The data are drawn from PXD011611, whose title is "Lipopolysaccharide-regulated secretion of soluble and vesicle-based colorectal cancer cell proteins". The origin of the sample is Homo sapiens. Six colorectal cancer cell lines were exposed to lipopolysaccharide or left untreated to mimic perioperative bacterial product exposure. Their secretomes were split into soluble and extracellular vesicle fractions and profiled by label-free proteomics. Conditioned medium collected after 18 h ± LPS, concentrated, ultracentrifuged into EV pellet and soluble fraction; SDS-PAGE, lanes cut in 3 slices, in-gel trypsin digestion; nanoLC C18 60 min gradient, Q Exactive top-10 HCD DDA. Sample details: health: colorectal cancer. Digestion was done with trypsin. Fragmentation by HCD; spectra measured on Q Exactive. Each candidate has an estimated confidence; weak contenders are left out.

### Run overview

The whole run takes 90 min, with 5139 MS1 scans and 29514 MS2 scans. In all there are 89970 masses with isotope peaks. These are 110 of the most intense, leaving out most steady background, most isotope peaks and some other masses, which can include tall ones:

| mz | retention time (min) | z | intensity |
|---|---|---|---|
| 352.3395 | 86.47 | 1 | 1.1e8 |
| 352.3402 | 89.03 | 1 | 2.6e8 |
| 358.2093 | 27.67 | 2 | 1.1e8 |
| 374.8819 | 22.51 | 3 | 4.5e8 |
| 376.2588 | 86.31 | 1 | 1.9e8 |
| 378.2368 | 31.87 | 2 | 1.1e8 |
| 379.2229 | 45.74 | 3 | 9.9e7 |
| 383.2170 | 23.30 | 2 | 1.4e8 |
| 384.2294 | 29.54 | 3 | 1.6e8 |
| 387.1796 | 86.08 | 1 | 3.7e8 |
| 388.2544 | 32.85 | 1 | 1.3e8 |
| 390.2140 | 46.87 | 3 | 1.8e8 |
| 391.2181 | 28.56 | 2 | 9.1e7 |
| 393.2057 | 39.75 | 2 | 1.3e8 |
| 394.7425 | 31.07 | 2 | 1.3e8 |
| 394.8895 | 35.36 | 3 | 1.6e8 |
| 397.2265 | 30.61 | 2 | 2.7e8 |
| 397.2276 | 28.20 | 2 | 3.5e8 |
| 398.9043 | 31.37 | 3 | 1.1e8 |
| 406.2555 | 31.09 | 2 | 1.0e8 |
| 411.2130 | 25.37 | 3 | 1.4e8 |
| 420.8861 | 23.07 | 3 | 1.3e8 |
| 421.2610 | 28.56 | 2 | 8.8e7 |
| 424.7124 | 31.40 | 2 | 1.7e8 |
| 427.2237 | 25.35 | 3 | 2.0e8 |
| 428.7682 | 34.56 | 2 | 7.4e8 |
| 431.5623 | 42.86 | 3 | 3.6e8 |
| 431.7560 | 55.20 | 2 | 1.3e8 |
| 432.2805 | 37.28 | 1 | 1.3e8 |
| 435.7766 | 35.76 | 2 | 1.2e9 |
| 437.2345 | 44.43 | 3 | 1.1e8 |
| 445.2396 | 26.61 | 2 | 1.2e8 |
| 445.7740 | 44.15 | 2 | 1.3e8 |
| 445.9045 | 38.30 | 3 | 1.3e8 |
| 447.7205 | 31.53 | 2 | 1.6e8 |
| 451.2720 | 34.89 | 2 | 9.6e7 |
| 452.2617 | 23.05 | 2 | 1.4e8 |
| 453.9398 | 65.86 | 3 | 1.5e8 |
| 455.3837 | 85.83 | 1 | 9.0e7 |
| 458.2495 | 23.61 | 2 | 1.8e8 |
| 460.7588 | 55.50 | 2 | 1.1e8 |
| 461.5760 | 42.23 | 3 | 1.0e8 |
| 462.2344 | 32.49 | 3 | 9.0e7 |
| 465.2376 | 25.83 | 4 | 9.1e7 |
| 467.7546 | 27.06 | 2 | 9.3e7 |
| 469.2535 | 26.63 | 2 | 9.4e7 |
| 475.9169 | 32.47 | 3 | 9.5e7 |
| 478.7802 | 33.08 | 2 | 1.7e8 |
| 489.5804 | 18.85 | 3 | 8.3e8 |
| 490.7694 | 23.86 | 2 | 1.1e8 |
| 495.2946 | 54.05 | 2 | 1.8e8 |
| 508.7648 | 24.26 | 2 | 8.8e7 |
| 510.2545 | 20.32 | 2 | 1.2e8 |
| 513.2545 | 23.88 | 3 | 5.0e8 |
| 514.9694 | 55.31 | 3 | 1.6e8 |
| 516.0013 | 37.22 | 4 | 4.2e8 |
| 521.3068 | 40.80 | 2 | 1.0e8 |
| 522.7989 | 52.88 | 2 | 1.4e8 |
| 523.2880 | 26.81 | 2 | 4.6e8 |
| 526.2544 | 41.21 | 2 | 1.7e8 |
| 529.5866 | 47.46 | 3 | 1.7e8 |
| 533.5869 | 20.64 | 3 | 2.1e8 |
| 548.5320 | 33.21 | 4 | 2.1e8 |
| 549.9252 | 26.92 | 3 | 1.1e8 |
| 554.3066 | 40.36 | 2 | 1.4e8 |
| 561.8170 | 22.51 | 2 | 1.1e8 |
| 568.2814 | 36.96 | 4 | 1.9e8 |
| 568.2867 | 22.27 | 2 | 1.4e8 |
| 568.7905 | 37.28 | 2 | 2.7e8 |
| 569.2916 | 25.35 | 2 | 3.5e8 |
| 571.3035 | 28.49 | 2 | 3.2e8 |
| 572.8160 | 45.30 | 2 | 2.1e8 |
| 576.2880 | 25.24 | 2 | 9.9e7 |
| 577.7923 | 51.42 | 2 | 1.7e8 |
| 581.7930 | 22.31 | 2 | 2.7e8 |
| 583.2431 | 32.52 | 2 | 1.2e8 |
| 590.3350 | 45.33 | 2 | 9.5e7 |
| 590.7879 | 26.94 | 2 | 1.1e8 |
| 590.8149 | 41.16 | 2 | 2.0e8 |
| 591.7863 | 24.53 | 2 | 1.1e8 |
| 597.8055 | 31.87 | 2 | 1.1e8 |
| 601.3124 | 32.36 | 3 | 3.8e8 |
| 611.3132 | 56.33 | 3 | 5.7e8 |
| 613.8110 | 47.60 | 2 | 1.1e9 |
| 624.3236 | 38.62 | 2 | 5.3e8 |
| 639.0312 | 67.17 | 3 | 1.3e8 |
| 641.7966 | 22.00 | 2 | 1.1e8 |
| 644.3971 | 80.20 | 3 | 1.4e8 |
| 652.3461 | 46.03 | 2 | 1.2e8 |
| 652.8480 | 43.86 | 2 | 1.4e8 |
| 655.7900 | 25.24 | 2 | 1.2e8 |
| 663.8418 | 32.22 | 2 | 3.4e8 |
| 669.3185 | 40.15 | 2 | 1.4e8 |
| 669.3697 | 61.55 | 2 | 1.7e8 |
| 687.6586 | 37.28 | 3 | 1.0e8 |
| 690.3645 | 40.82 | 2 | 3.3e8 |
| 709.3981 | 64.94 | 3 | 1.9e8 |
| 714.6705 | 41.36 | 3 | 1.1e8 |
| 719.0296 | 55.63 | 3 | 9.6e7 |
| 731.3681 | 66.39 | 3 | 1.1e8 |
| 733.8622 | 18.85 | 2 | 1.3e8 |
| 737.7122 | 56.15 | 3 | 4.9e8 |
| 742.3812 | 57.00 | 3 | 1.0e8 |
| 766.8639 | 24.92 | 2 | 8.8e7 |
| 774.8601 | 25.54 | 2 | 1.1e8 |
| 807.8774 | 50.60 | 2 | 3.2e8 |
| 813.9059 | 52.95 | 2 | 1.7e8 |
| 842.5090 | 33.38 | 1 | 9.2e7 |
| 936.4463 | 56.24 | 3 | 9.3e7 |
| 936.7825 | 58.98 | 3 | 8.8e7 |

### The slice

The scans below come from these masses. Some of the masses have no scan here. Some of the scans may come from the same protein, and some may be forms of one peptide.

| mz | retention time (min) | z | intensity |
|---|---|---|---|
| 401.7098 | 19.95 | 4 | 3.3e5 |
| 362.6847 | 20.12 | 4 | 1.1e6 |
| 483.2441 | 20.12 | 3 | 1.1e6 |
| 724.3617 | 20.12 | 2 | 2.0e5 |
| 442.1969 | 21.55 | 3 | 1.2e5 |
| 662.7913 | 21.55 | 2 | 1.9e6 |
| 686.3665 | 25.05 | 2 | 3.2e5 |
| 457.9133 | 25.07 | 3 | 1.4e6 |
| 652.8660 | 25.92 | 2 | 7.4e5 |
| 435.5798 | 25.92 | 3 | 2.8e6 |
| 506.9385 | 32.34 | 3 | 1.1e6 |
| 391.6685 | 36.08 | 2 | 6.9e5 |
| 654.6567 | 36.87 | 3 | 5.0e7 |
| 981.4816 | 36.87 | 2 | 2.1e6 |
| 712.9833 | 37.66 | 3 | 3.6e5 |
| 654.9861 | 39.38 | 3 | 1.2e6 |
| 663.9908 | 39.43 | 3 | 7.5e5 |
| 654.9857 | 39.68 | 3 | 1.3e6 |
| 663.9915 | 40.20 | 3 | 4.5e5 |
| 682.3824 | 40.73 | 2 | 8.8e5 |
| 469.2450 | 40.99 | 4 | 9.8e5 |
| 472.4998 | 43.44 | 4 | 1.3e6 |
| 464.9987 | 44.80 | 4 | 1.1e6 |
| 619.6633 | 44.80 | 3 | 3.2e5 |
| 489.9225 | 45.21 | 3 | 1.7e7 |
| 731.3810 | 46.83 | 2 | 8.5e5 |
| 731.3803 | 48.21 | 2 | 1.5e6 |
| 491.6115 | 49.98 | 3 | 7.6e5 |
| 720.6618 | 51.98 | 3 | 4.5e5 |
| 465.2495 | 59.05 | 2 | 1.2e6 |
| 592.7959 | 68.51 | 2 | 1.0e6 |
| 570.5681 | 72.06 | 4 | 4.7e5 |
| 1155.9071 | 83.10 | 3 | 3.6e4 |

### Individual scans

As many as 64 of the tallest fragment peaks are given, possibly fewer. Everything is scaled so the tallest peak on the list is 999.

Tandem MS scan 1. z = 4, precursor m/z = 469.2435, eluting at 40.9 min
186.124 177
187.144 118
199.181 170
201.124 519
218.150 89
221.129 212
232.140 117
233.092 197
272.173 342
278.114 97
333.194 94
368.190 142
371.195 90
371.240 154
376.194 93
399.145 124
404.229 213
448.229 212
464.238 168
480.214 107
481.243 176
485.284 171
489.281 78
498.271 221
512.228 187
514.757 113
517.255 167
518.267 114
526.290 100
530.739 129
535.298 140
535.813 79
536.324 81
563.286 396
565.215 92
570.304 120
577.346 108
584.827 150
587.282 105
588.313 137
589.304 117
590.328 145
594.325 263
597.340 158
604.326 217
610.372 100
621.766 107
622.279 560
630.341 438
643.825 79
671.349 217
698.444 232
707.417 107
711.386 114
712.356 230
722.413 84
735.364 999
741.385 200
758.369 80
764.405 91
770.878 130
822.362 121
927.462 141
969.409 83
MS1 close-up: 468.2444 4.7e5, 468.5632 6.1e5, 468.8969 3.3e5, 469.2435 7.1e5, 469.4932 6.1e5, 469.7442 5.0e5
Peptide: AGKFPSLLTHN[+0.9840]ENM[+15.9949]VAK
Est. probability: 55%
Also possible: AGKFPSLLTHNEN[+0.9840]M[+15.9949]VAK, probability 35%
The site of the modification is ambiguous.
Source protein: Large ribosomal subunit protein uL1 (RPL10A, P62906)
Assignments (best match): 201.124 = y(2)-NH3+; 218.150 = y(2)+; 404.229 = b(4)+; 480.214 = y(8)++; 530.739 = y(9)++; 570.304 = b(6)-H2O+; 587.282 = y(10)++; 588.313 = b(6)+; 643.825 = y(11)++; 758.369 = y(7)-CH4SO+; 822.362 = y(7)+

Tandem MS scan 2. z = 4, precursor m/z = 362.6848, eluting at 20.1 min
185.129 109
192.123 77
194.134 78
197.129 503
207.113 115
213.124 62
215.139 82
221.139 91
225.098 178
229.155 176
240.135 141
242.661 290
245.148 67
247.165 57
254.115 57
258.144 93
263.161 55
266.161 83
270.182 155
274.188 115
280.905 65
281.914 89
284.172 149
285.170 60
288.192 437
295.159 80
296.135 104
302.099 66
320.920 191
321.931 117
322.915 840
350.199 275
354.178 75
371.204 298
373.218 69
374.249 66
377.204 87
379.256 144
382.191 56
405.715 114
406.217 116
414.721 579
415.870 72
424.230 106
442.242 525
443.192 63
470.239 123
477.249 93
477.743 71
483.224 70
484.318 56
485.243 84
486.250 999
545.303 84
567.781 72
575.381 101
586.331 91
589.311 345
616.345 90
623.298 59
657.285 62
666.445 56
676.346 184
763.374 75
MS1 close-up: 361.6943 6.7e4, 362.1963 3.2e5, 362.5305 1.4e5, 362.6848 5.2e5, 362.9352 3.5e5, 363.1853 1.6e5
Peptide: ALEKNESSFASHK
Est. probability: 99%
Source protein: Regulator of microtubule dynamics protein 1 (RMDN1, Q96DB5)
Assignments: 185.129 = b(2)+; 213.124 = b(4)-NH3++; 266.161 = y(2)-H2O+; 284.172 = y(2)+; 295.159 = y(5)++; 296.135 = internal ASH; 354.178 = y(3)-NH3+; 371.204 = y(3)+; 382.191 = y(7)++; 424.230 = y(4)-H2O+; 442.242 = y(4)+; 567.781 = y(10)++; 589.311 = y(5)+; 623.298 = y(11)-H2O++; 676.346 = y(6)+; 763.374 = y(7)+

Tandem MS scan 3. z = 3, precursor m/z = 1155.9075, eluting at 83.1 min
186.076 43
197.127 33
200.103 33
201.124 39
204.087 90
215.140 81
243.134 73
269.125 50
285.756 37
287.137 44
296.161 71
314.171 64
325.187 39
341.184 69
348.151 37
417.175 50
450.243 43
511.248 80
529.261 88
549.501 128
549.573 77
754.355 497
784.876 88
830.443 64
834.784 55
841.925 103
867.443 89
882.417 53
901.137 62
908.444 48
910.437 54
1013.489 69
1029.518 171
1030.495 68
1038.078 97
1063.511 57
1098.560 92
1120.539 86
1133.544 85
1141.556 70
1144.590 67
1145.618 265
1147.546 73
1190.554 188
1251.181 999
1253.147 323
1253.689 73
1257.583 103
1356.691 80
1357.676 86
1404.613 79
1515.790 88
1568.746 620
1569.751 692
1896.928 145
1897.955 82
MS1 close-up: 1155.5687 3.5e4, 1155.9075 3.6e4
Peptide: unassigned

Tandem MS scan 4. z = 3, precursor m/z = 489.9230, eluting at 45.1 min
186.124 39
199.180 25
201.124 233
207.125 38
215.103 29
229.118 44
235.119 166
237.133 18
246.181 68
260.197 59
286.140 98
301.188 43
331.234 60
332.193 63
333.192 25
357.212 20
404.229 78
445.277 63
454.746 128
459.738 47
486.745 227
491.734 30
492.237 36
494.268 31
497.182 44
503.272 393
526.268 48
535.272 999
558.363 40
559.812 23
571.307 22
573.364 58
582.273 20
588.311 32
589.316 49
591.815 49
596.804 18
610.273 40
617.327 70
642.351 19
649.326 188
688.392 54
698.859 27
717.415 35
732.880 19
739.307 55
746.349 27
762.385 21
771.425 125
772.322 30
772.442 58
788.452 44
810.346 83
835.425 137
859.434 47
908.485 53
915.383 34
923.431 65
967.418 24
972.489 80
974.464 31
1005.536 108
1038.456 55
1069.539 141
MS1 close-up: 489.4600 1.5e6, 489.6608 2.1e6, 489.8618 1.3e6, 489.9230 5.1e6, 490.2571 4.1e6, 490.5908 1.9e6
Peptide: AVDIPHM[+15.9949]DIEALK
Est. probability: 99%
Source protein: Large ribosomal subunit protein uL1 (RPL10A, P62906)
Assignments: 201.124 = internal DI-CO; 207.125 = internal PH-CO; 215.103 = internal VD; 229.118 = internal DI; 235.119 = internal PH; 260.197 = y(2)+; 286.140 = b(3)+; 331.234 = y(3)+; 454.746 = y(8)-CH4SO++; 486.745 = y(8)++; 497.182 = internal PHM[+15.9949]D; 503.272 = y(9)-CH4SO++; 526.268 = y(9)-H2O++; 535.272 = y(9)++; 559.812 = y(10)-CH4SO++; 573.364 = y(5)+; 591.815 = y(10)++; 617.327 = y(11)-CH4SO++; 649.326 = y(11)++; 688.392 = y(6)+; 698.859 = y(12)++; 739.307 = internal PHM[+15.9949]DIE; 771.425 = y(7)-CH4SO+; 835.425 = y(7)+; 908.485 = y(8)-CH4SO+; 972.489 = y(8)+; 1005.536 = y(9)-CH4SO+; 1069.539 = y(9)+

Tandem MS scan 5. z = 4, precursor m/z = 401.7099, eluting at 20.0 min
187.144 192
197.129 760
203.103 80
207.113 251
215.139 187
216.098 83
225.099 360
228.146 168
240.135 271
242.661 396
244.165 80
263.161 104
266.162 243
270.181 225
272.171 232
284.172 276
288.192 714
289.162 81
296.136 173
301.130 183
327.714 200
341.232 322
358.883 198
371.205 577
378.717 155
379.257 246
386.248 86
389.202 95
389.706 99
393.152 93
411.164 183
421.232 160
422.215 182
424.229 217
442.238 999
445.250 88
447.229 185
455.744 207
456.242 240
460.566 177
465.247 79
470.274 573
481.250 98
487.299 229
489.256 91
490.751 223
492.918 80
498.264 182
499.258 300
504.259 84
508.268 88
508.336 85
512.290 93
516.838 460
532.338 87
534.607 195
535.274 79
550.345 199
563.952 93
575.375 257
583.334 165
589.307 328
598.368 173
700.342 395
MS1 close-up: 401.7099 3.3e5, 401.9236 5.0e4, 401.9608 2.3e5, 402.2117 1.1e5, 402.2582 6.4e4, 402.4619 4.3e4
Against scan 2, the neutral mass is about 156.10 Da heavier. Recurring here: that scan's y(2)+, y(3)+, y(4)+ and y(5)+. Moved by the same mass: that scan's b(2)+ to 341.232 (b(3)+ here).
Peptide: RALEKNESSFASHK
Est. probability: 99%
Source protein: Regulator of microtubule dynamics protein 1 (RMDN1, Q96DB5)
Assignments: 228.146 = b(2)+; 266.162 = y(2)-H2O+; 284.172 = y(2)+; 296.136 = internal ASH; 341.232 = b(3)+; 371.205 = y(3)+; 421.232 = b(7)++; 424.229 = y(4)-H2O+; 442.238 = y(4)+; 455.744 = b(8)-H2O++; 456.242 = b(8)-H2O++ iso1; 470.274 = b(4)+; 499.258 = b(9)-H2O++; 508.268 = b(9)++; 589.307 = y(5)+; 598.368 = b(5)+

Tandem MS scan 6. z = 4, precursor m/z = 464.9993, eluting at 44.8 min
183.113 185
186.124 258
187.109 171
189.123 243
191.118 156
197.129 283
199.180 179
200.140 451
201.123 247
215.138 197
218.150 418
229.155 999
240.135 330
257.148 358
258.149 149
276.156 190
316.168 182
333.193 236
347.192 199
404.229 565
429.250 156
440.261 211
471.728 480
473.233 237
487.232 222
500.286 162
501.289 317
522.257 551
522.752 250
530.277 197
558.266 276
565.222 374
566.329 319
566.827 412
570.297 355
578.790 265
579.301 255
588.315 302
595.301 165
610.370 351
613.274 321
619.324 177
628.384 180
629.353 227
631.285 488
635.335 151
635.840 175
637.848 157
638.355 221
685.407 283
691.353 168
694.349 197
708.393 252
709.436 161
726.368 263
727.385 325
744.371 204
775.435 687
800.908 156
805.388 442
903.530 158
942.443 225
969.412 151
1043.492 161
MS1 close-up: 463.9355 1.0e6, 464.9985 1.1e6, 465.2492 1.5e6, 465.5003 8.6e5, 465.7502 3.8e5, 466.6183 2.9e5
Peptide: AGKFPSLLTHNENMVAK
Est. probability: 99%
Source protein: Large ribosomal subunit protein uL1 (RPL10A, P62906)
Assignments: 200.140 = y(2)-H2O+; 201.123 = y(2)-NH3+; 218.150 = y(2)+; 240.135 = b(3)-NH3+; 333.193 = internal GKF; 404.229 = b(4)+; 471.728 = y(8)++; 501.289 = b(5)+; 522.257 = y(9)++; 570.297 = b(6)-H2O+; 578.790 = y(10)++; 588.315 = b(6)+; 635.335 = y(11)++; 635.840 = y(11)++ iso1; 691.353 = y(6)+; 727.385 = y(13)++; 800.908 = y(14)++; 805.388 = y(7)+; 942.443 = y(8)+; 1043.492 = y(9)+
Likely interfering peptide: KVLC[+57.0215]LAVAVGHVK, 3+, precursor 465.28. Ions: 440.261 = y(4)+; 610.370 = y(6)+; 685.407 = b(6)+; 709.436 = y(7)+

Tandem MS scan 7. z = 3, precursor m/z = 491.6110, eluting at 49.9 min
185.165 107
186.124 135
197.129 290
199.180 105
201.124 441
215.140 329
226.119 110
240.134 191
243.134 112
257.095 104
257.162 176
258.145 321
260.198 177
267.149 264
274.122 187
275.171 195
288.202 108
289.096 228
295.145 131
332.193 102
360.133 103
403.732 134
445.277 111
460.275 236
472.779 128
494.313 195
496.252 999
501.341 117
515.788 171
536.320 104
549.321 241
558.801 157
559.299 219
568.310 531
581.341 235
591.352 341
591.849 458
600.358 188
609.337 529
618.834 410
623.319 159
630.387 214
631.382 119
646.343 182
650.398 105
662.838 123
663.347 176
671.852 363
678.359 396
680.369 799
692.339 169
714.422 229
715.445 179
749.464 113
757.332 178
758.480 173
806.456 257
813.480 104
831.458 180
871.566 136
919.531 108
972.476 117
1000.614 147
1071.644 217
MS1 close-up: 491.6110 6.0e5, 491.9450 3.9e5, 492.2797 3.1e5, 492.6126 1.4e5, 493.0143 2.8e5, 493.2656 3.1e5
Peptide: LC[+57.0215]QAELKELLQK
Est. probability: 99%
Source protein: Protein S100-A3 (S100A3, P33764)
Assignments: 257.162 = y(2)-H2O+; 258.145 = y(2)-NH3+; 274.122 = b(2)+; 275.171 = y(2)+; 360.133 = internal C[+57.0215]QA; 501.341 = y(4)+; 536.320 = y(9)++; 591.352 = y(10)-H2O++; 591.849 = y(10)-NH3++; 600.358 = y(10)++; 630.387 = y(5)+; 671.852 = y(11)-NH3++; 680.369 = y(11)++; 758.480 = y(6)+; 871.566 = y(7)+; 972.476 = b(8)+; 1000.614 = y(8)+; 1071.644 = y(9)+

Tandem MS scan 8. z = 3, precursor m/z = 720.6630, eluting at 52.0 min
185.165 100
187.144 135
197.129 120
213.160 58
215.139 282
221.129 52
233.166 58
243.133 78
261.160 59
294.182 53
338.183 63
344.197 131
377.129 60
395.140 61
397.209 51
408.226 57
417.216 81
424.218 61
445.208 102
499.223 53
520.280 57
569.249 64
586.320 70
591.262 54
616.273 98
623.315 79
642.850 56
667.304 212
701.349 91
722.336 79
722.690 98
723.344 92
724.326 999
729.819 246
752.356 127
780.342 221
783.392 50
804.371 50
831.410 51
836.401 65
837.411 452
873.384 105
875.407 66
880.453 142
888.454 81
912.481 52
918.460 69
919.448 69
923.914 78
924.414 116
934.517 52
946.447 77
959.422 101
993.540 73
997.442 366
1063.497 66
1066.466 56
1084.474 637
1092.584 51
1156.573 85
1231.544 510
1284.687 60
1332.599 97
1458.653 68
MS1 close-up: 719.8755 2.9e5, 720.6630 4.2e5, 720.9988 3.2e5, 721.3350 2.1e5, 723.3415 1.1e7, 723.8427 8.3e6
Peptide: ELATWTPTEFREC[+57.0215]DYNK
Est. probability: 90%
Source protein: Protein S100-A3 (S100A3, P33764)
Assignments: 215.139 = a(2)+; 243.133 = b(2)+; 397.209 = b(4)-H2O+; 424.218 = y(3)+; 616.273 = y(14)+++; 729.819 = y(11)++; 780.342 = y(12)++; 873.384 = y(13)++; 923.914 = y(14)++; 924.414 = y(14)++ iso1; 959.422 = y(15)++

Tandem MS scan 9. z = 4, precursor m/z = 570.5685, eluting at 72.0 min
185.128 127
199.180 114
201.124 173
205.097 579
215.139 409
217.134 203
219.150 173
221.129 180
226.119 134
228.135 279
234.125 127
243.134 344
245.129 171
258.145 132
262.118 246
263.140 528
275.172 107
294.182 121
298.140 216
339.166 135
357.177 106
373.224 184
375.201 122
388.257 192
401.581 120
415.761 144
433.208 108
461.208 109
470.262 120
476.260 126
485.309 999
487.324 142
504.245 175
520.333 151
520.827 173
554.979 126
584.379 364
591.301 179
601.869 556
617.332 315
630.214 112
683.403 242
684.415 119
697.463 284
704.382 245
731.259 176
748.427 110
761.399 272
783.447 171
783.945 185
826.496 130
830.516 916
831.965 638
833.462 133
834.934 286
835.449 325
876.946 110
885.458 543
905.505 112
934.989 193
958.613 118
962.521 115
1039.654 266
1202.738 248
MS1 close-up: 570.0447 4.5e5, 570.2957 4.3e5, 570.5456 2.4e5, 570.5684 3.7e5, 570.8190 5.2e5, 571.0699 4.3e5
Peptide: IEINFPAEYPFKPPKITFK
Est. probability: 99%
Source protein: Ubiquitin-conjugating enzyme E2 L3 (UBE2L3, P68036)
Assignments: 215.139 = a(2)+; 243.134 = b(2)+; 294.182 = y(2)+; 298.140 = internal PAE; 339.166 = internal EIN-H2O; 357.177 = internal EIN; 373.224 = internal PFK; 375.201 = internal INF; 401.581 = y(10)+++; 415.761 = y(7)++; 470.262 = b(4)+; 504.245 = internal EINF; 554.979 = y(14)+++; 601.869 = y(10)++; 617.332 = b(5)+; 683.403 = y(11)++; 783.447 = y(13)++; 783.945 = y(13)++ iso1; 830.516 = y(7)+; 831.965 = y(14)++; 905.505 = y(15)++; 958.613 = y(8)+; 962.521 = y(16)++; 1202.738 = y(10)+

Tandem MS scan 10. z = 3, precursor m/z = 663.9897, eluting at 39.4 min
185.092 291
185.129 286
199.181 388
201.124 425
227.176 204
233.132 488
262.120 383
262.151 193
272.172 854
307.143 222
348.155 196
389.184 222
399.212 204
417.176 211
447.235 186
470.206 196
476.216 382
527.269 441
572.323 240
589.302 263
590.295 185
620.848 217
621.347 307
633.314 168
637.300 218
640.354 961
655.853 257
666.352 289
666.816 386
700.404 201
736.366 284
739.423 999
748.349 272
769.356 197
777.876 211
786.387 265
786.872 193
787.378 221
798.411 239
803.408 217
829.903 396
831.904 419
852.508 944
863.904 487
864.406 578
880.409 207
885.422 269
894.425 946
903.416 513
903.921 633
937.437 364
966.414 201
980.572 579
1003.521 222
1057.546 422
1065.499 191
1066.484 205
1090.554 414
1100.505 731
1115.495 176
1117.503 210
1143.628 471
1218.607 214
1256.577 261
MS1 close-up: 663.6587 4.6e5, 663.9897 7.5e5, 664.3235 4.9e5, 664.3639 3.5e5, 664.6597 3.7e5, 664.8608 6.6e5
Peptide: AIGS[+27.9949]ASEGAQSSLQEVYHK
Est. probability: 20%
Also possible: AIGSAS[+27.9949]EGAQSSLQEVYHK, probability 20%
The site of the modification is ambiguous.
Source protein: Proteasome subunit alpha type-5 (PSMA5, P28066), if the peptide is right
Assignments (best match): 185.129 = b(2)+; 447.235 = y(3)+; 803.408 = y(6)+; 903.416 = y(17)++; 903.921 = y(17)++ iso1; 1003.521 = y(8)+; 1090.554 = y(9)+; 1218.607 = y(10)+

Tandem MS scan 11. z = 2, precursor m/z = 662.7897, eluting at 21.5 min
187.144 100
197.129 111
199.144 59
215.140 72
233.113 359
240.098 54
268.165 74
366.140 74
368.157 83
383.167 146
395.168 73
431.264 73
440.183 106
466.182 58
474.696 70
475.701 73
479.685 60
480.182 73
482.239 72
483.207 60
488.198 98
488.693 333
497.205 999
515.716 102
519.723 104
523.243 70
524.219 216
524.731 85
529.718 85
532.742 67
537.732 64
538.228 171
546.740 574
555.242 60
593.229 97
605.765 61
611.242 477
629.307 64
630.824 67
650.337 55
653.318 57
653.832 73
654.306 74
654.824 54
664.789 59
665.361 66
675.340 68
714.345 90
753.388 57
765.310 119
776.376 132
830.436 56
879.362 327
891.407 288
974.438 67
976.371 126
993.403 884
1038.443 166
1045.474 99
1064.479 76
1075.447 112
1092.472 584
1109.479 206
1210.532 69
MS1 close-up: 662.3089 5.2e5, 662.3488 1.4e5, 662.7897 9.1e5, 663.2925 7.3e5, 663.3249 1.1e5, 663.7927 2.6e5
Peptide: AAHDESPGNNVVD
Est. probability: 99%
Source protein: Ras-related protein Rab-11B (RAB11B, Q15907)
Assignments: 199.144 = internal VV; 233.113 = y(2)+; 383.167 = b(8)++; 395.168 = b(4)+; 440.183 = b(9)++; 482.239 = internal PGNNV; 488.198 = b(10)-H2O++; 488.693 = b(10)-NH3++; 497.205 = b(10)++; 537.732 = b(11)-H2O++; 538.228 = b(11)-NH3++; 546.740 = b(11)++; 593.229 = b(6)-H2O+; 611.242 = b(6)+; 714.345 = y(7)+; 765.310 = b(8)+; 879.362 = b(9)+; 976.371 = b(10)-NH3+; 993.403 = b(10)+; 1064.479 = a(11)+; 1075.447 = b(11)-NH3+; 1092.472 = b(11)+

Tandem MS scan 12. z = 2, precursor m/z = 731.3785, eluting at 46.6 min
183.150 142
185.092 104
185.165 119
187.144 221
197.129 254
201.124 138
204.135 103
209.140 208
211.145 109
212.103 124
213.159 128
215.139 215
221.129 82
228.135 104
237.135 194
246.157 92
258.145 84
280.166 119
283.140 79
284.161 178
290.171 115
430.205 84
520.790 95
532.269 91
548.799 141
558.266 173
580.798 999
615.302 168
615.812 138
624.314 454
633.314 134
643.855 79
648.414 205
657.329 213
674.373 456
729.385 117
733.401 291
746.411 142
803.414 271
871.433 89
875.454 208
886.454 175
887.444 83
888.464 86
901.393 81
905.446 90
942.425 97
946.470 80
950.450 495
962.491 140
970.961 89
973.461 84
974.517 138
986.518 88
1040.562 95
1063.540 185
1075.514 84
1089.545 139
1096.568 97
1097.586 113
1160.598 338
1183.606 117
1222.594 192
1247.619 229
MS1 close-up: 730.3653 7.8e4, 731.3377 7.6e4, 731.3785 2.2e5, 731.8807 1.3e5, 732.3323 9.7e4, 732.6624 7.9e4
Peptide: ITSPLM[+15.9949]EPSSIE[+14.0157]K
Est. probability: 80%
Source protein: Proteasome subunit alpha type-5 (PSMA5, P28066), if the peptide is right
Assignments: 183.150 = internal PL-CO; 185.092 = internal SP; 187.144 = a(2)+; 197.129 = b(2)-H2O+; 201.124 = internal SI; 211.145 = internal PL; 215.139 = b(2)+; 284.161 = b(3)-H2O+; 290.171 = y(2)+; 532.269 = y(9)++; 548.799 = y(10)-CH4SO++; 580.798 = y(10)++; 615.302 = y(11)-H2O++; 624.314 = y(11)++; 674.373 = y(6)+; 803.414 = y(7)+; 886.454 = y(8)-CH4SO+; 950.450 = y(8)+; 1063.540 = y(9)+; 1160.598 = y(10)+; 1247.619 = y(11)+

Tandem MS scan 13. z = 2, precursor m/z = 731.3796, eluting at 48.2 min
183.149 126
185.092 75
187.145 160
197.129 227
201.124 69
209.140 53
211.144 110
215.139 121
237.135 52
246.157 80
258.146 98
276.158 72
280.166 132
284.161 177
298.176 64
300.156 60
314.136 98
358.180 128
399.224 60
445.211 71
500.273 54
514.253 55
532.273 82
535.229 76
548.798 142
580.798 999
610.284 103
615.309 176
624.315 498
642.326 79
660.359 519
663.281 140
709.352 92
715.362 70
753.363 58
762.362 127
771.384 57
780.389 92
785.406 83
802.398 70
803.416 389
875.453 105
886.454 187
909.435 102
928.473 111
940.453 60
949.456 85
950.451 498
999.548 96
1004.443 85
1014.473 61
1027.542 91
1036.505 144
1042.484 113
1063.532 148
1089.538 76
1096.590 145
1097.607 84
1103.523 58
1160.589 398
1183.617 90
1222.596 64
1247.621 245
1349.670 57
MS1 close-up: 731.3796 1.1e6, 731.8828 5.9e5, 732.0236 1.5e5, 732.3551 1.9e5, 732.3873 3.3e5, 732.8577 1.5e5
Peptide: ITSPLM[+15.9949]E[+14.0157]PSSIEK
Est. probability: 90%
Source protein: Proteasome subunit alpha type-5 (PSMA5, P28066)
Assignments: 183.149 = internal PL-CO; 185.092 = internal SP; 187.145 = a(2)+; 197.129 = b(2)-H2O+; 201.124 = internal SI; 211.144 = internal PL; 215.139 = b(2)+; 258.146 = y(2)-H2O+; 276.158 = y(2)+; 280.166 = internal SPL-H2O; 284.161 = b(3)-H2O+; 298.176 = internal SPL; 358.180 = internal PLM[+15.9949]; 399.224 = b(4)+; 445.211 = internal SPLM[+15.9949]; 500.273 = y(9)-CH4SO++; 514.253 = internal PSSIE; 532.273 = y(9)++; 548.798 = y(10)-CH4SO++; 580.798 = y(10)++; 615.309 = y(11)-H2O++; 624.315 = y(11)++; 660.359 = y(6)+; 785.406 = y(7)-H2O+; 802.398 = b(7)+; 803.416 = y(7)+; 886.454 = y(8)-CH4SO+; 950.451 = y(8)+; 1063.532 = y(9)+; 1096.590 = y(10)-CH4SO+; 1160.589 = y(10)+; 1183.617 = y(11)-CH4SO+; 1247.621 = y(11)+

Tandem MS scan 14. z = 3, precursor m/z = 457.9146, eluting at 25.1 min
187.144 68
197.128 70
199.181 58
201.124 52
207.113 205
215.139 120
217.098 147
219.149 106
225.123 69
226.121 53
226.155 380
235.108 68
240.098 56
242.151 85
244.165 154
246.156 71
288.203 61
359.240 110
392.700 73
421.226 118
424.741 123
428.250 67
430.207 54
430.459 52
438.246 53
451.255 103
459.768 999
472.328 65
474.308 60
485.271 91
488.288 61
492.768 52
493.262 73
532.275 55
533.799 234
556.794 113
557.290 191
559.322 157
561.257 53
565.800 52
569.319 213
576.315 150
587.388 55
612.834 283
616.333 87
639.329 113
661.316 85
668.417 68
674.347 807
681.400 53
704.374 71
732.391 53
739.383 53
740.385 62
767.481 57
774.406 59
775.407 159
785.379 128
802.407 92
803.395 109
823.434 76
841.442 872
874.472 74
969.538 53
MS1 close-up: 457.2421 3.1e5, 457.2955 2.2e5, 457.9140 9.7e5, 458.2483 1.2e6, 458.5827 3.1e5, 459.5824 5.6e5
Peptide: FSAPKPQTSPSPK
Est. probability: 99%
Source protein: Adenylyl cyclase-associated protein 1 (CAP1, Q01518)
Assignments: 207.113 = a(2)+; 217.098 = b(2)-H2O+; 226.155 = y(2)-H2O+; 235.108 = b(2)+; 244.165 = y(2)+; 421.226 = y(8)++; 428.250 = y(4)+; 485.271 = y(9)++; 533.799 = y(10)++; 569.319 = y(11)++; 612.834 = y(12)++; 616.333 = y(6)+; 739.383 = b(7)-NH3+; 823.434 = y(8)-H2O+; 841.442 = y(8)+; 969.538 = y(9)+

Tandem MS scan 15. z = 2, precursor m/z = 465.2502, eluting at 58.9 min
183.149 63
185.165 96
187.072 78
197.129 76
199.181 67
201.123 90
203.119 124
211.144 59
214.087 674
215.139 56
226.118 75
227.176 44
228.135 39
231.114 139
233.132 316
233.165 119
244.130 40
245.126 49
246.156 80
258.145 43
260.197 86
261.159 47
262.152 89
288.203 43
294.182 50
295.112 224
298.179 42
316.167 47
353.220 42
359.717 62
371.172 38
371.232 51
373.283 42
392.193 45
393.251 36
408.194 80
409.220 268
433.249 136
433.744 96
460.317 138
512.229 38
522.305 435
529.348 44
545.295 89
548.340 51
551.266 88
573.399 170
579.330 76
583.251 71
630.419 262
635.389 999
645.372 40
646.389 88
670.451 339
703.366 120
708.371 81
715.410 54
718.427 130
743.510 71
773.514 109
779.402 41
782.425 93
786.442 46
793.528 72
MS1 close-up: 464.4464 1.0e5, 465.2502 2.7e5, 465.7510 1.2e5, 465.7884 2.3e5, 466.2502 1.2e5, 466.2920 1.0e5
Peptide: FM[+15.9949]LLFSR
Est. probability: 99%
Source protein: AP-1 complex subunit sigma-1A (AP1S1, P61966) (or a close relative)
Assignments: 231.114 = b(2)-CH4SO+; 245.126 = y(2)-NH3+; 262.152 = y(2)+; 295.112 = b(2)+; 392.193 = y(3)-NH3+; 408.194 = b(3)+; 409.220 = y(3)+; 433.249 = precursor-CH4SO++; 522.305 = y(4)+; 635.389 = y(5)+; 718.427 = y(6)-CH4SO+; 782.425 = y(6)+
Likely interfering peptide: M[+15.9949]LPLSLLK, 2+, precursor 465.79. Ions: 260.197 = y(2)+; 373.283 = y(3)+; 460.317 = y(4)+; 573.399 = y(5)+; 670.451 = y(6)+

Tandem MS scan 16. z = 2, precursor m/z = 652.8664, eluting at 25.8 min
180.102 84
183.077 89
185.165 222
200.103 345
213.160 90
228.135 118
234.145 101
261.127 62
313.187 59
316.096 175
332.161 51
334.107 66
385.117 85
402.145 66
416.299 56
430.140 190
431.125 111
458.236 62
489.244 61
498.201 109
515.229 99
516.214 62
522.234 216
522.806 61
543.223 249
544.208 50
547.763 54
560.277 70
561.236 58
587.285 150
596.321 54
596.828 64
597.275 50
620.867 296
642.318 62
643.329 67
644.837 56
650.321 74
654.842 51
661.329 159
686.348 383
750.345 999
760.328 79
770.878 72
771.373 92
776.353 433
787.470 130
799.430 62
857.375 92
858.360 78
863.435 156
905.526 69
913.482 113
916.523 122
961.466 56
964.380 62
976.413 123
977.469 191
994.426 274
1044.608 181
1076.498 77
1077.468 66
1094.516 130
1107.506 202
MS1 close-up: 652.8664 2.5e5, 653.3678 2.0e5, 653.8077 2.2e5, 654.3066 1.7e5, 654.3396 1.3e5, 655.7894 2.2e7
Peptide: LM[+15.9949]KELEEIRK
Est. probability: 90%
Source protein: Ubiquitin-conjugating enzyme E2 L3 (UBE2L3, P68036) (or a close relative)
Assignments: 261.127 = b(2)+; 416.299 = y(3)+; 522.806 = y(8)++; 596.321 = y(9)++; 596.828 = y(9)++ iso1; 620.867 = precursor-CH4SO++; 787.470 = y(6)+; 916.523 = y(7)+; 1044.608 = y(8)+

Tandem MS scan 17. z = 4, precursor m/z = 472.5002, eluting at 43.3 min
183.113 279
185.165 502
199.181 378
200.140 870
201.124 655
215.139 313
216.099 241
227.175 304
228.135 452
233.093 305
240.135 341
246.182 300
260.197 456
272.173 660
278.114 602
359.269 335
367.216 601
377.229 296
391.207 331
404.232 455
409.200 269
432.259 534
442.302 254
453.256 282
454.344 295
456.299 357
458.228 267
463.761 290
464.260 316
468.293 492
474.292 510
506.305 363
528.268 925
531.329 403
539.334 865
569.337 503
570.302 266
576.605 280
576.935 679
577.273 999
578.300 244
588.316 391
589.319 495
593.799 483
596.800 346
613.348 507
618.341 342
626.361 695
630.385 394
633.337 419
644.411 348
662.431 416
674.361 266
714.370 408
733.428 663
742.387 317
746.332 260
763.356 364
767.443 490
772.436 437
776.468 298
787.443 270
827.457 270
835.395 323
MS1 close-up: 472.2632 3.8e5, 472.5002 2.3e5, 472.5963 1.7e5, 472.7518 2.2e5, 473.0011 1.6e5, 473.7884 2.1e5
Peptide: AGKFPSLLTHNE[+14.0157]NM[+15.9949]VAK
Est. probability: 40%
Source protein: Large ribosomal subunit protein uL1 (RPL10A, P62906), if the peptide is right
Assignments: 200.140 = y(2)-H2O+; 201.124 = y(2)-NH3+; 240.135 = b(3)-NH3+; 404.232 = b(4)+; 409.200 = y(7)-H2O++; 464.260 = y(4)+; 570.302 = b(6)-H2O+; 578.300 = y(5)+; 588.316 = b(6)+; 593.799 = y(10)++; 742.387 = y(13)++; 835.395 = y(7)+

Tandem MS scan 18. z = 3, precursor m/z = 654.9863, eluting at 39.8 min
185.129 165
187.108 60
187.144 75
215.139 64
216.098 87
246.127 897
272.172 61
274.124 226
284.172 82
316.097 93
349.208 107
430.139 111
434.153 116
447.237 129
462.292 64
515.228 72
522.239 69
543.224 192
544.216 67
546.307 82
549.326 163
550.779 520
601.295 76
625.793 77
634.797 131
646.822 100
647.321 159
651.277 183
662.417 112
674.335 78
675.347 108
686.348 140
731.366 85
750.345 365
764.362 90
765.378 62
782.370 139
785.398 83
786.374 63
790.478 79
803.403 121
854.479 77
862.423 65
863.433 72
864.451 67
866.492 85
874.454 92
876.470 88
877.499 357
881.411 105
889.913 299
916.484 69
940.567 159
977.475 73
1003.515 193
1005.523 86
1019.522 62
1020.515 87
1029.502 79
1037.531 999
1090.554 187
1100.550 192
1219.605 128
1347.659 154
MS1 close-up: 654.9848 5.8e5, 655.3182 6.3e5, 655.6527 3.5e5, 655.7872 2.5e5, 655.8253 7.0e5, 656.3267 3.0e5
Peptide: AIGSASEGAQ[+0.9840]SSLQEVYHK
Est. probability: 99%
Source protein: Proteasome subunit alpha type-5 (PSMA5, P28066)
Assignments: 185.129 = b(2)+; 216.098 = internal GSA; 284.172 = y(2)+; 447.237 = y(3)+; 546.307 = y(4)+; 601.295 = y(10)-H2O++; 674.335 = y(12)++; 675.347 = y(5)+; 782.370 = y(14)++; 785.398 = y(6)-H2O+; 786.374 = y(6)-NH3+; 803.403 = y(6)+; 881.411 = y(17)-NH3++; 889.913 = y(17)++; 916.484 = y(7)+; 1003.515 = y(8)+; 1090.554 = y(9)+; 1219.605 = y(10)+; 1347.659 = y(12)+

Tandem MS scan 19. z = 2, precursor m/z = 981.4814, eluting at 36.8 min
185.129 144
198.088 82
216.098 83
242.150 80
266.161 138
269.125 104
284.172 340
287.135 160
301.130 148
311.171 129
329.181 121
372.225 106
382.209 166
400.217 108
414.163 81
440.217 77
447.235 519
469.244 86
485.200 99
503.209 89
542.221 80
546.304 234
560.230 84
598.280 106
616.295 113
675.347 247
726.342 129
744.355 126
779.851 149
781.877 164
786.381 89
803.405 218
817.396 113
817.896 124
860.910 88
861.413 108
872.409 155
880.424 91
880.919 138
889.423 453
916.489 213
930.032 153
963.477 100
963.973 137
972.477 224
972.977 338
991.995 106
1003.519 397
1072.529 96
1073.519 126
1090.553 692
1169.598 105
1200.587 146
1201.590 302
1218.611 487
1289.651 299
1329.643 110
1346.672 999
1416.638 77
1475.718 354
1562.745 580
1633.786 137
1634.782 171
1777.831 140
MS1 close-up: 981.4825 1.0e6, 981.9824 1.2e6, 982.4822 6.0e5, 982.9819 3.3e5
Relative to scan 18, the neutral mass is about 0.99 Da lighter. Shared peaks include that scan's y(2)+, y(3)+, y(4)+, y(5)+, y(6)+, y(7)+, y(8)+ and y(9)+. Moved by the same mass, divided by the ion's charge: scan 18's y(10)+ to 1218.611, y(12)+ to 1346.672, y(14)++ to 781.877, y(17)++ to 889.423.
Peptide: AIGSASEGAQSSLQEVYHK
Est. probability: 99%
Source protein: Proteasome subunit alpha type-5 (PSMA5, P28066)
Assignments: 185.129 = b(2)+; 198.088 = internal QS-H2O; 216.098 = internal QS; 242.150 = b(3)+; 266.161 = y(2)-H2O+; 269.125 = internal AQS-H2O; 284.172 = y(2)+; 287.135 = internal AQS; 301.130 = internal YH; 311.171 = b(4)-H2O+; 329.181 = b(4)+; 372.225 = a(5)+; 382.209 = b(5)-H2O+; 400.217 = b(5)+; 447.235 = y(3)+; 469.244 = b(6)-H2O+; 546.304 = y(4)+; 598.280 = b(7)-H2O+; 616.295 = b(7)+; 675.347 = y(5)+; 726.342 = b(9)-H2O+; 744.355 = b(9)+; 781.877 = y(14)++; 786.381 = y(6)-NH3+; 803.405 = y(6)+; 817.396 = y(15)++; 817.896 = y(15)++ iso1; 860.910 = y(16)++; 861.413 = y(16)++ iso1; 872.409 = b(10)+; 880.424 = y(17)-H2O++; 880.919 = y(17)-H2O++ iso1; 889.423 = y(17)++; 916.489 = y(7)+; 972.477 = precursor-H2O++; 972.977 = precursor-NH3++; 1003.519 = y(8)+; 1073.519 = y(9)-NH3+; 1090.553 = y(9)+; 1201.590 = y(10)-NH3+; 1218.611 = y(10)+; 1289.651 = y(11)+; 1329.643 = y(12)-NH3+; 1346.672 = y(12)+; 1475.718 = y(13)+; 1562.745 = y(14)+; 1633.786 = y(15)+; 1634.782 = y(15)+ iso1; 1777.831 = y(17)+

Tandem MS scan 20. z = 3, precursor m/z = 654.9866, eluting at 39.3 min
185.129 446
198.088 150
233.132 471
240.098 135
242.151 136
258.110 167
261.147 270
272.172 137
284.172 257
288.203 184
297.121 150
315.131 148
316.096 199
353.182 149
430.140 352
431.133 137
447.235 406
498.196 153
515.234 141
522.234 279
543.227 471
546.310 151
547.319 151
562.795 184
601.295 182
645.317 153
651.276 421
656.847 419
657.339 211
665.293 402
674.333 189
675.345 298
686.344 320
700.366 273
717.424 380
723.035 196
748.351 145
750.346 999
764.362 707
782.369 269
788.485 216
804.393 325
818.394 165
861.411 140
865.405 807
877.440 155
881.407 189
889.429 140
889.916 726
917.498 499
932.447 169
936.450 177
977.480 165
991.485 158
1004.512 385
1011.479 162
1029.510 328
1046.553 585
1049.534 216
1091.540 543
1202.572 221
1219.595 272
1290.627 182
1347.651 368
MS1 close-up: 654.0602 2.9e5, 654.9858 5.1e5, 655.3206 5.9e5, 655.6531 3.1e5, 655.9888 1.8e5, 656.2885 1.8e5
Same precursor as scan 18. A modification may sit on another residue here, which would move the fragments between the two sites. Recurring here: that scan's y(3)+, y(4)+, y(5)+, y(10)+, y(12)+, y(12)++, y(14)++ and y(17)++.
Peptide: AIGSASEGAQSSLQ[+0.9840]EVYHK
Est. probability: 99%
Source protein: Proteasome subunit alpha type-5 (PSMA5, P28066)
Assignments: 185.129 = b(2)+; 240.098 = internal EGA-H2O; 242.151 = b(3)+; 258.110 = internal EGA; 284.172 = y(2)+; 447.235 = y(3)+; 546.310 = y(4)+; 601.295 = y(10)-H2O++; 657.339 = y(5)-H2O+; 674.333 = y(12)++; 675.345 = y(5)+; 782.369 = y(14)++; 804.393 = y(6)+; 861.411 = y(16)++; 881.407 = y(17)-NH3++; 889.916 = y(17)++; 1004.512 = y(8)+; 1091.540 = y(9)+; 1202.572 = y(10)-NH3+; 1219.595 = y(10)+; 1290.627 = y(11)+; 1347.651 = y(12)+

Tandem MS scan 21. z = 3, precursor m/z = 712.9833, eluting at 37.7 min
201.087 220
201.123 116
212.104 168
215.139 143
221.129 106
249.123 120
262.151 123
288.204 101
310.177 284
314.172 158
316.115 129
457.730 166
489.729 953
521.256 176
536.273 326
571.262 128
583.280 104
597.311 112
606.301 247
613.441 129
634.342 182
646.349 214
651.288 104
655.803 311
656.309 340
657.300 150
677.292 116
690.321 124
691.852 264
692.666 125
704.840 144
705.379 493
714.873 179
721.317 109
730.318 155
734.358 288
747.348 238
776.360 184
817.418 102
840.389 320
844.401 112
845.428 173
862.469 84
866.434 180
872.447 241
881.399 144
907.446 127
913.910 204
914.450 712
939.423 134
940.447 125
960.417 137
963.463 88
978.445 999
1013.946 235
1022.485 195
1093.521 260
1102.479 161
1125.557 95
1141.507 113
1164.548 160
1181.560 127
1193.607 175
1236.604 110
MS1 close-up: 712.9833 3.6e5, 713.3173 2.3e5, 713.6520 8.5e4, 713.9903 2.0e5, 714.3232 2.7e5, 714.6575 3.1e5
Peptide: FTTGDAGASSTYPM[+15.9949]QC[+57.0215]SALR
Est. probability: 90%
Source protein: Eukaryotic translation initiation factor 5A-2 (EIF5A2, Q9GZV4)
Assignments: 221.129 = a(2)+; 249.123 = b(2)+; 288.204 = y(2)+; 457.730 = y(8)-CH4SO++; 489.729 = y(8)++; 571.262 = y(9)++; 606.301 = y(5)+; 721.317 = b(8)+; 734.358 = y(6)+; 881.399 = y(7)+; 914.450 = y(8)-CH4SO+; 978.445 = y(8)+; 1141.507 = y(9)+

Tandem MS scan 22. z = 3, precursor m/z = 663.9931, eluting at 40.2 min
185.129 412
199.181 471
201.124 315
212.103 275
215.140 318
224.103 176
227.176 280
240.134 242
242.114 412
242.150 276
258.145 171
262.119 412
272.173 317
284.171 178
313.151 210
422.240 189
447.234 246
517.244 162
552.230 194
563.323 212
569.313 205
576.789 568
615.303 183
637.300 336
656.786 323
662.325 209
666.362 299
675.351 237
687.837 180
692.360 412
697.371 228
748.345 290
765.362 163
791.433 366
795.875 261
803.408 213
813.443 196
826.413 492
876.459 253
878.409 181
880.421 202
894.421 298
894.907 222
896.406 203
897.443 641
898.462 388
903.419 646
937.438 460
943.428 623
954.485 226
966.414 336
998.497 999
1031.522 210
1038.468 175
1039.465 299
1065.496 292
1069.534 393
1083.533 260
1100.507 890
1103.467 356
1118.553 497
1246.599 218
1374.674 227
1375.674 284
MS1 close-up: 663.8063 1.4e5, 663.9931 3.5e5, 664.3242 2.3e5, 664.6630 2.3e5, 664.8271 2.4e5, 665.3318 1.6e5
Against scan 19, the neutral mass is about 28.01 Da heavier. Recurring here: scan 19's b(2)+, b(3)+, y(2)+, y(3)+, y(5)+ and y(6)+. Shifted by that mass, divided by the ion's charge: scan 19's y(8)+ to 1031.522, y(9)+ to 1118.553, y(10)+ to 1246.599, y(12)+ to 1374.674, y(14)++ to 795.875.
Peptide: AIGSASEGAQSS[+27.9949]LQEVYHK
Est. probability: 80%
Also possible: AIGSASEGAQS[+27.9949]SLQEVYHK, probability 10%
The site of the modification is ambiguous.
Source protein: Proteasome subunit alpha type-5 (PSMA5, P28066)
Assignments (best match): 185.129 = b(2)+; 240.134 = internal IGS-H2O; 242.150 = b(3)+; 258.145 = internal IGS; 284.171 = y(2)+; 447.234 = y(3)+; 615.303 = y(10)-NH3++; 675.351 = y(5)+; 687.837 = y(12)++; 795.875 = y(14)++; 803.408 = y(6)+; 894.421 = y(17)-H2O++; 894.907 = y(17)-NH3++; 898.462 = y(7)-H2O+; 903.419 = y(17)++; 1031.522 = y(8)+; 1118.553 = y(9)+; 1246.599 = y(10)+; 1374.674 = y(12)+; 1375.674 = y(12)+ iso1

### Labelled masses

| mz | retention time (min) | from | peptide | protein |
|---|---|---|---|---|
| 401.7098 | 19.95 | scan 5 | RALEKNESSFASHK | RMDN1 |
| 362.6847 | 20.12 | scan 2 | ALEKNESSFASHK | RMDN1 |
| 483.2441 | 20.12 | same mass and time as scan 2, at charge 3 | ALEKNESSFASHK | RMDN1 |
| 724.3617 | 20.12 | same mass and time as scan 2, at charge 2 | ALEKNESSFASHK | RMDN1 |
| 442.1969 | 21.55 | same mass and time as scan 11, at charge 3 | AAHDESPGNNVVD | RAB11B |
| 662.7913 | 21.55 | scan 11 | AAHDESPGNNVVD | RAB11B |
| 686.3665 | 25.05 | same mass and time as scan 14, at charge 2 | FSAPKPQTSPSPK | CAP1 |
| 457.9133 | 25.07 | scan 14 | FSAPKPQTSPSPK | CAP1 |
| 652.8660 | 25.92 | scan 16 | LM[+15.9949]KELEEIRK | UBE2L3 (or a close relative) |
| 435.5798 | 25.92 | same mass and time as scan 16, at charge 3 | LM[+15.9949]KELEEIRK | UBE2L3 (or a close relative) |
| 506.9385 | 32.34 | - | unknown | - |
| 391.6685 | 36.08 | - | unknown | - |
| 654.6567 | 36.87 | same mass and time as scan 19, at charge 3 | AIGSASEGAQSSLQEVYHK | PSMA5 |
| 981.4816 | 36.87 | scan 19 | AIGSASEGAQSSLQEVYHK | PSMA5 |
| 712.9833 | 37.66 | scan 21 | FTTGDAGASSTYPM[+15.9949]QC[+57.0215]SALR | EIF5A2 |
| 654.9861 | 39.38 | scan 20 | AIGSASEGAQSSLQ[+0.9840]EVYHK | PSMA5 |
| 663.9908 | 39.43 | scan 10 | AIGS[+27.9949]ASEGAQSSLQEVYHK (only a guess) | PSMA5, if the peptide is right |
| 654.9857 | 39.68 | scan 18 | AIGSASEGAQ[+0.9840]SSLQEVYHK | PSMA5 |
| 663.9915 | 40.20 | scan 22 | AIGSASEGAQSS[+27.9949]LQEVYHK (site uncertain) | PSMA5 |
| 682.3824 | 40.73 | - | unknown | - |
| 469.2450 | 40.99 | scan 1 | AGKFPSLLTHN[+0.9840]ENM[+15.9949]VAK (site uncertain) | RPL10A |
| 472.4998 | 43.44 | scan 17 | AGKFPSLLTHNE[+14.0157]NM[+15.9949]VAK (only a guess) | RPL10A, if the peptide is right |
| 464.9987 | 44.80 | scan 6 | AGKFPSLLTHNENMVAK | RPL10A |
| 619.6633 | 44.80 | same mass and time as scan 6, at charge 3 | AGKFPSLLTHNENMVAK | RPL10A |
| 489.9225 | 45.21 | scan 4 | AVDIPHM[+15.9949]DIEALK | RPL10A |
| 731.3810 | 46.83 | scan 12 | ITSPLM[+15.9949]EPSSIE[+14.0157]K (uncertain) | PSMA5, if the peptide is right |
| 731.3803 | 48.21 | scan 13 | ITSPLM[+15.9949]E[+14.0157]PSSIEK | PSMA5 |
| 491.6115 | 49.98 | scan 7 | LC[+57.0215]QAELKELLQK | S100A3 |
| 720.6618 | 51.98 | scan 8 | ELATWTPTEFREC[+57.0215]DYNK | S100A3 |
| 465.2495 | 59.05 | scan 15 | FM[+15.9949]LLFSR | AP1S1 (or a close relative) |
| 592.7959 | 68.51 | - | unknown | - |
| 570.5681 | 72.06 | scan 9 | IEINFPAEYPFKPPKITFK | UBE2L3 |
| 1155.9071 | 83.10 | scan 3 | unknown | - |

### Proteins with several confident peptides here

- Scans 1, 4 and 6: 2 peptides of Large ribosomal subunit protein uL1 (RPL10A, P62906). These scans cover residues 79-91 and 131-147 of its 217 residues. Scan 17 may belong here too.
- Scans 2 and 5: 2 peptides of Regulator of microtubule dynamics protein 1 (RMDN1, Q96DB5). These scans cover residues 152-165 of its 314 residues.
- Scans 7 and 8: 2 peptides of Protein S100-A3 (S100A3, P33764). These scans cover residues 29-57 of its 101 residues.
- Scans 9 and 16: 2 peptides of Ubiquitin-conjugating enzyme E2 L3 (UBE2L3, P68036). These scans cover residues 7-16 and 53-71 of its 154 residues. 1 of the peptides could also come from a close relative.
- Scans 13, 18, 19, 20 and 22: 2 peptides of Proteasome subunit alpha type-5 (PSMA5, P28066). These scans cover residues 54-66 and 169-187 of its 241 residues. Scans 10 and 12 may belong here too.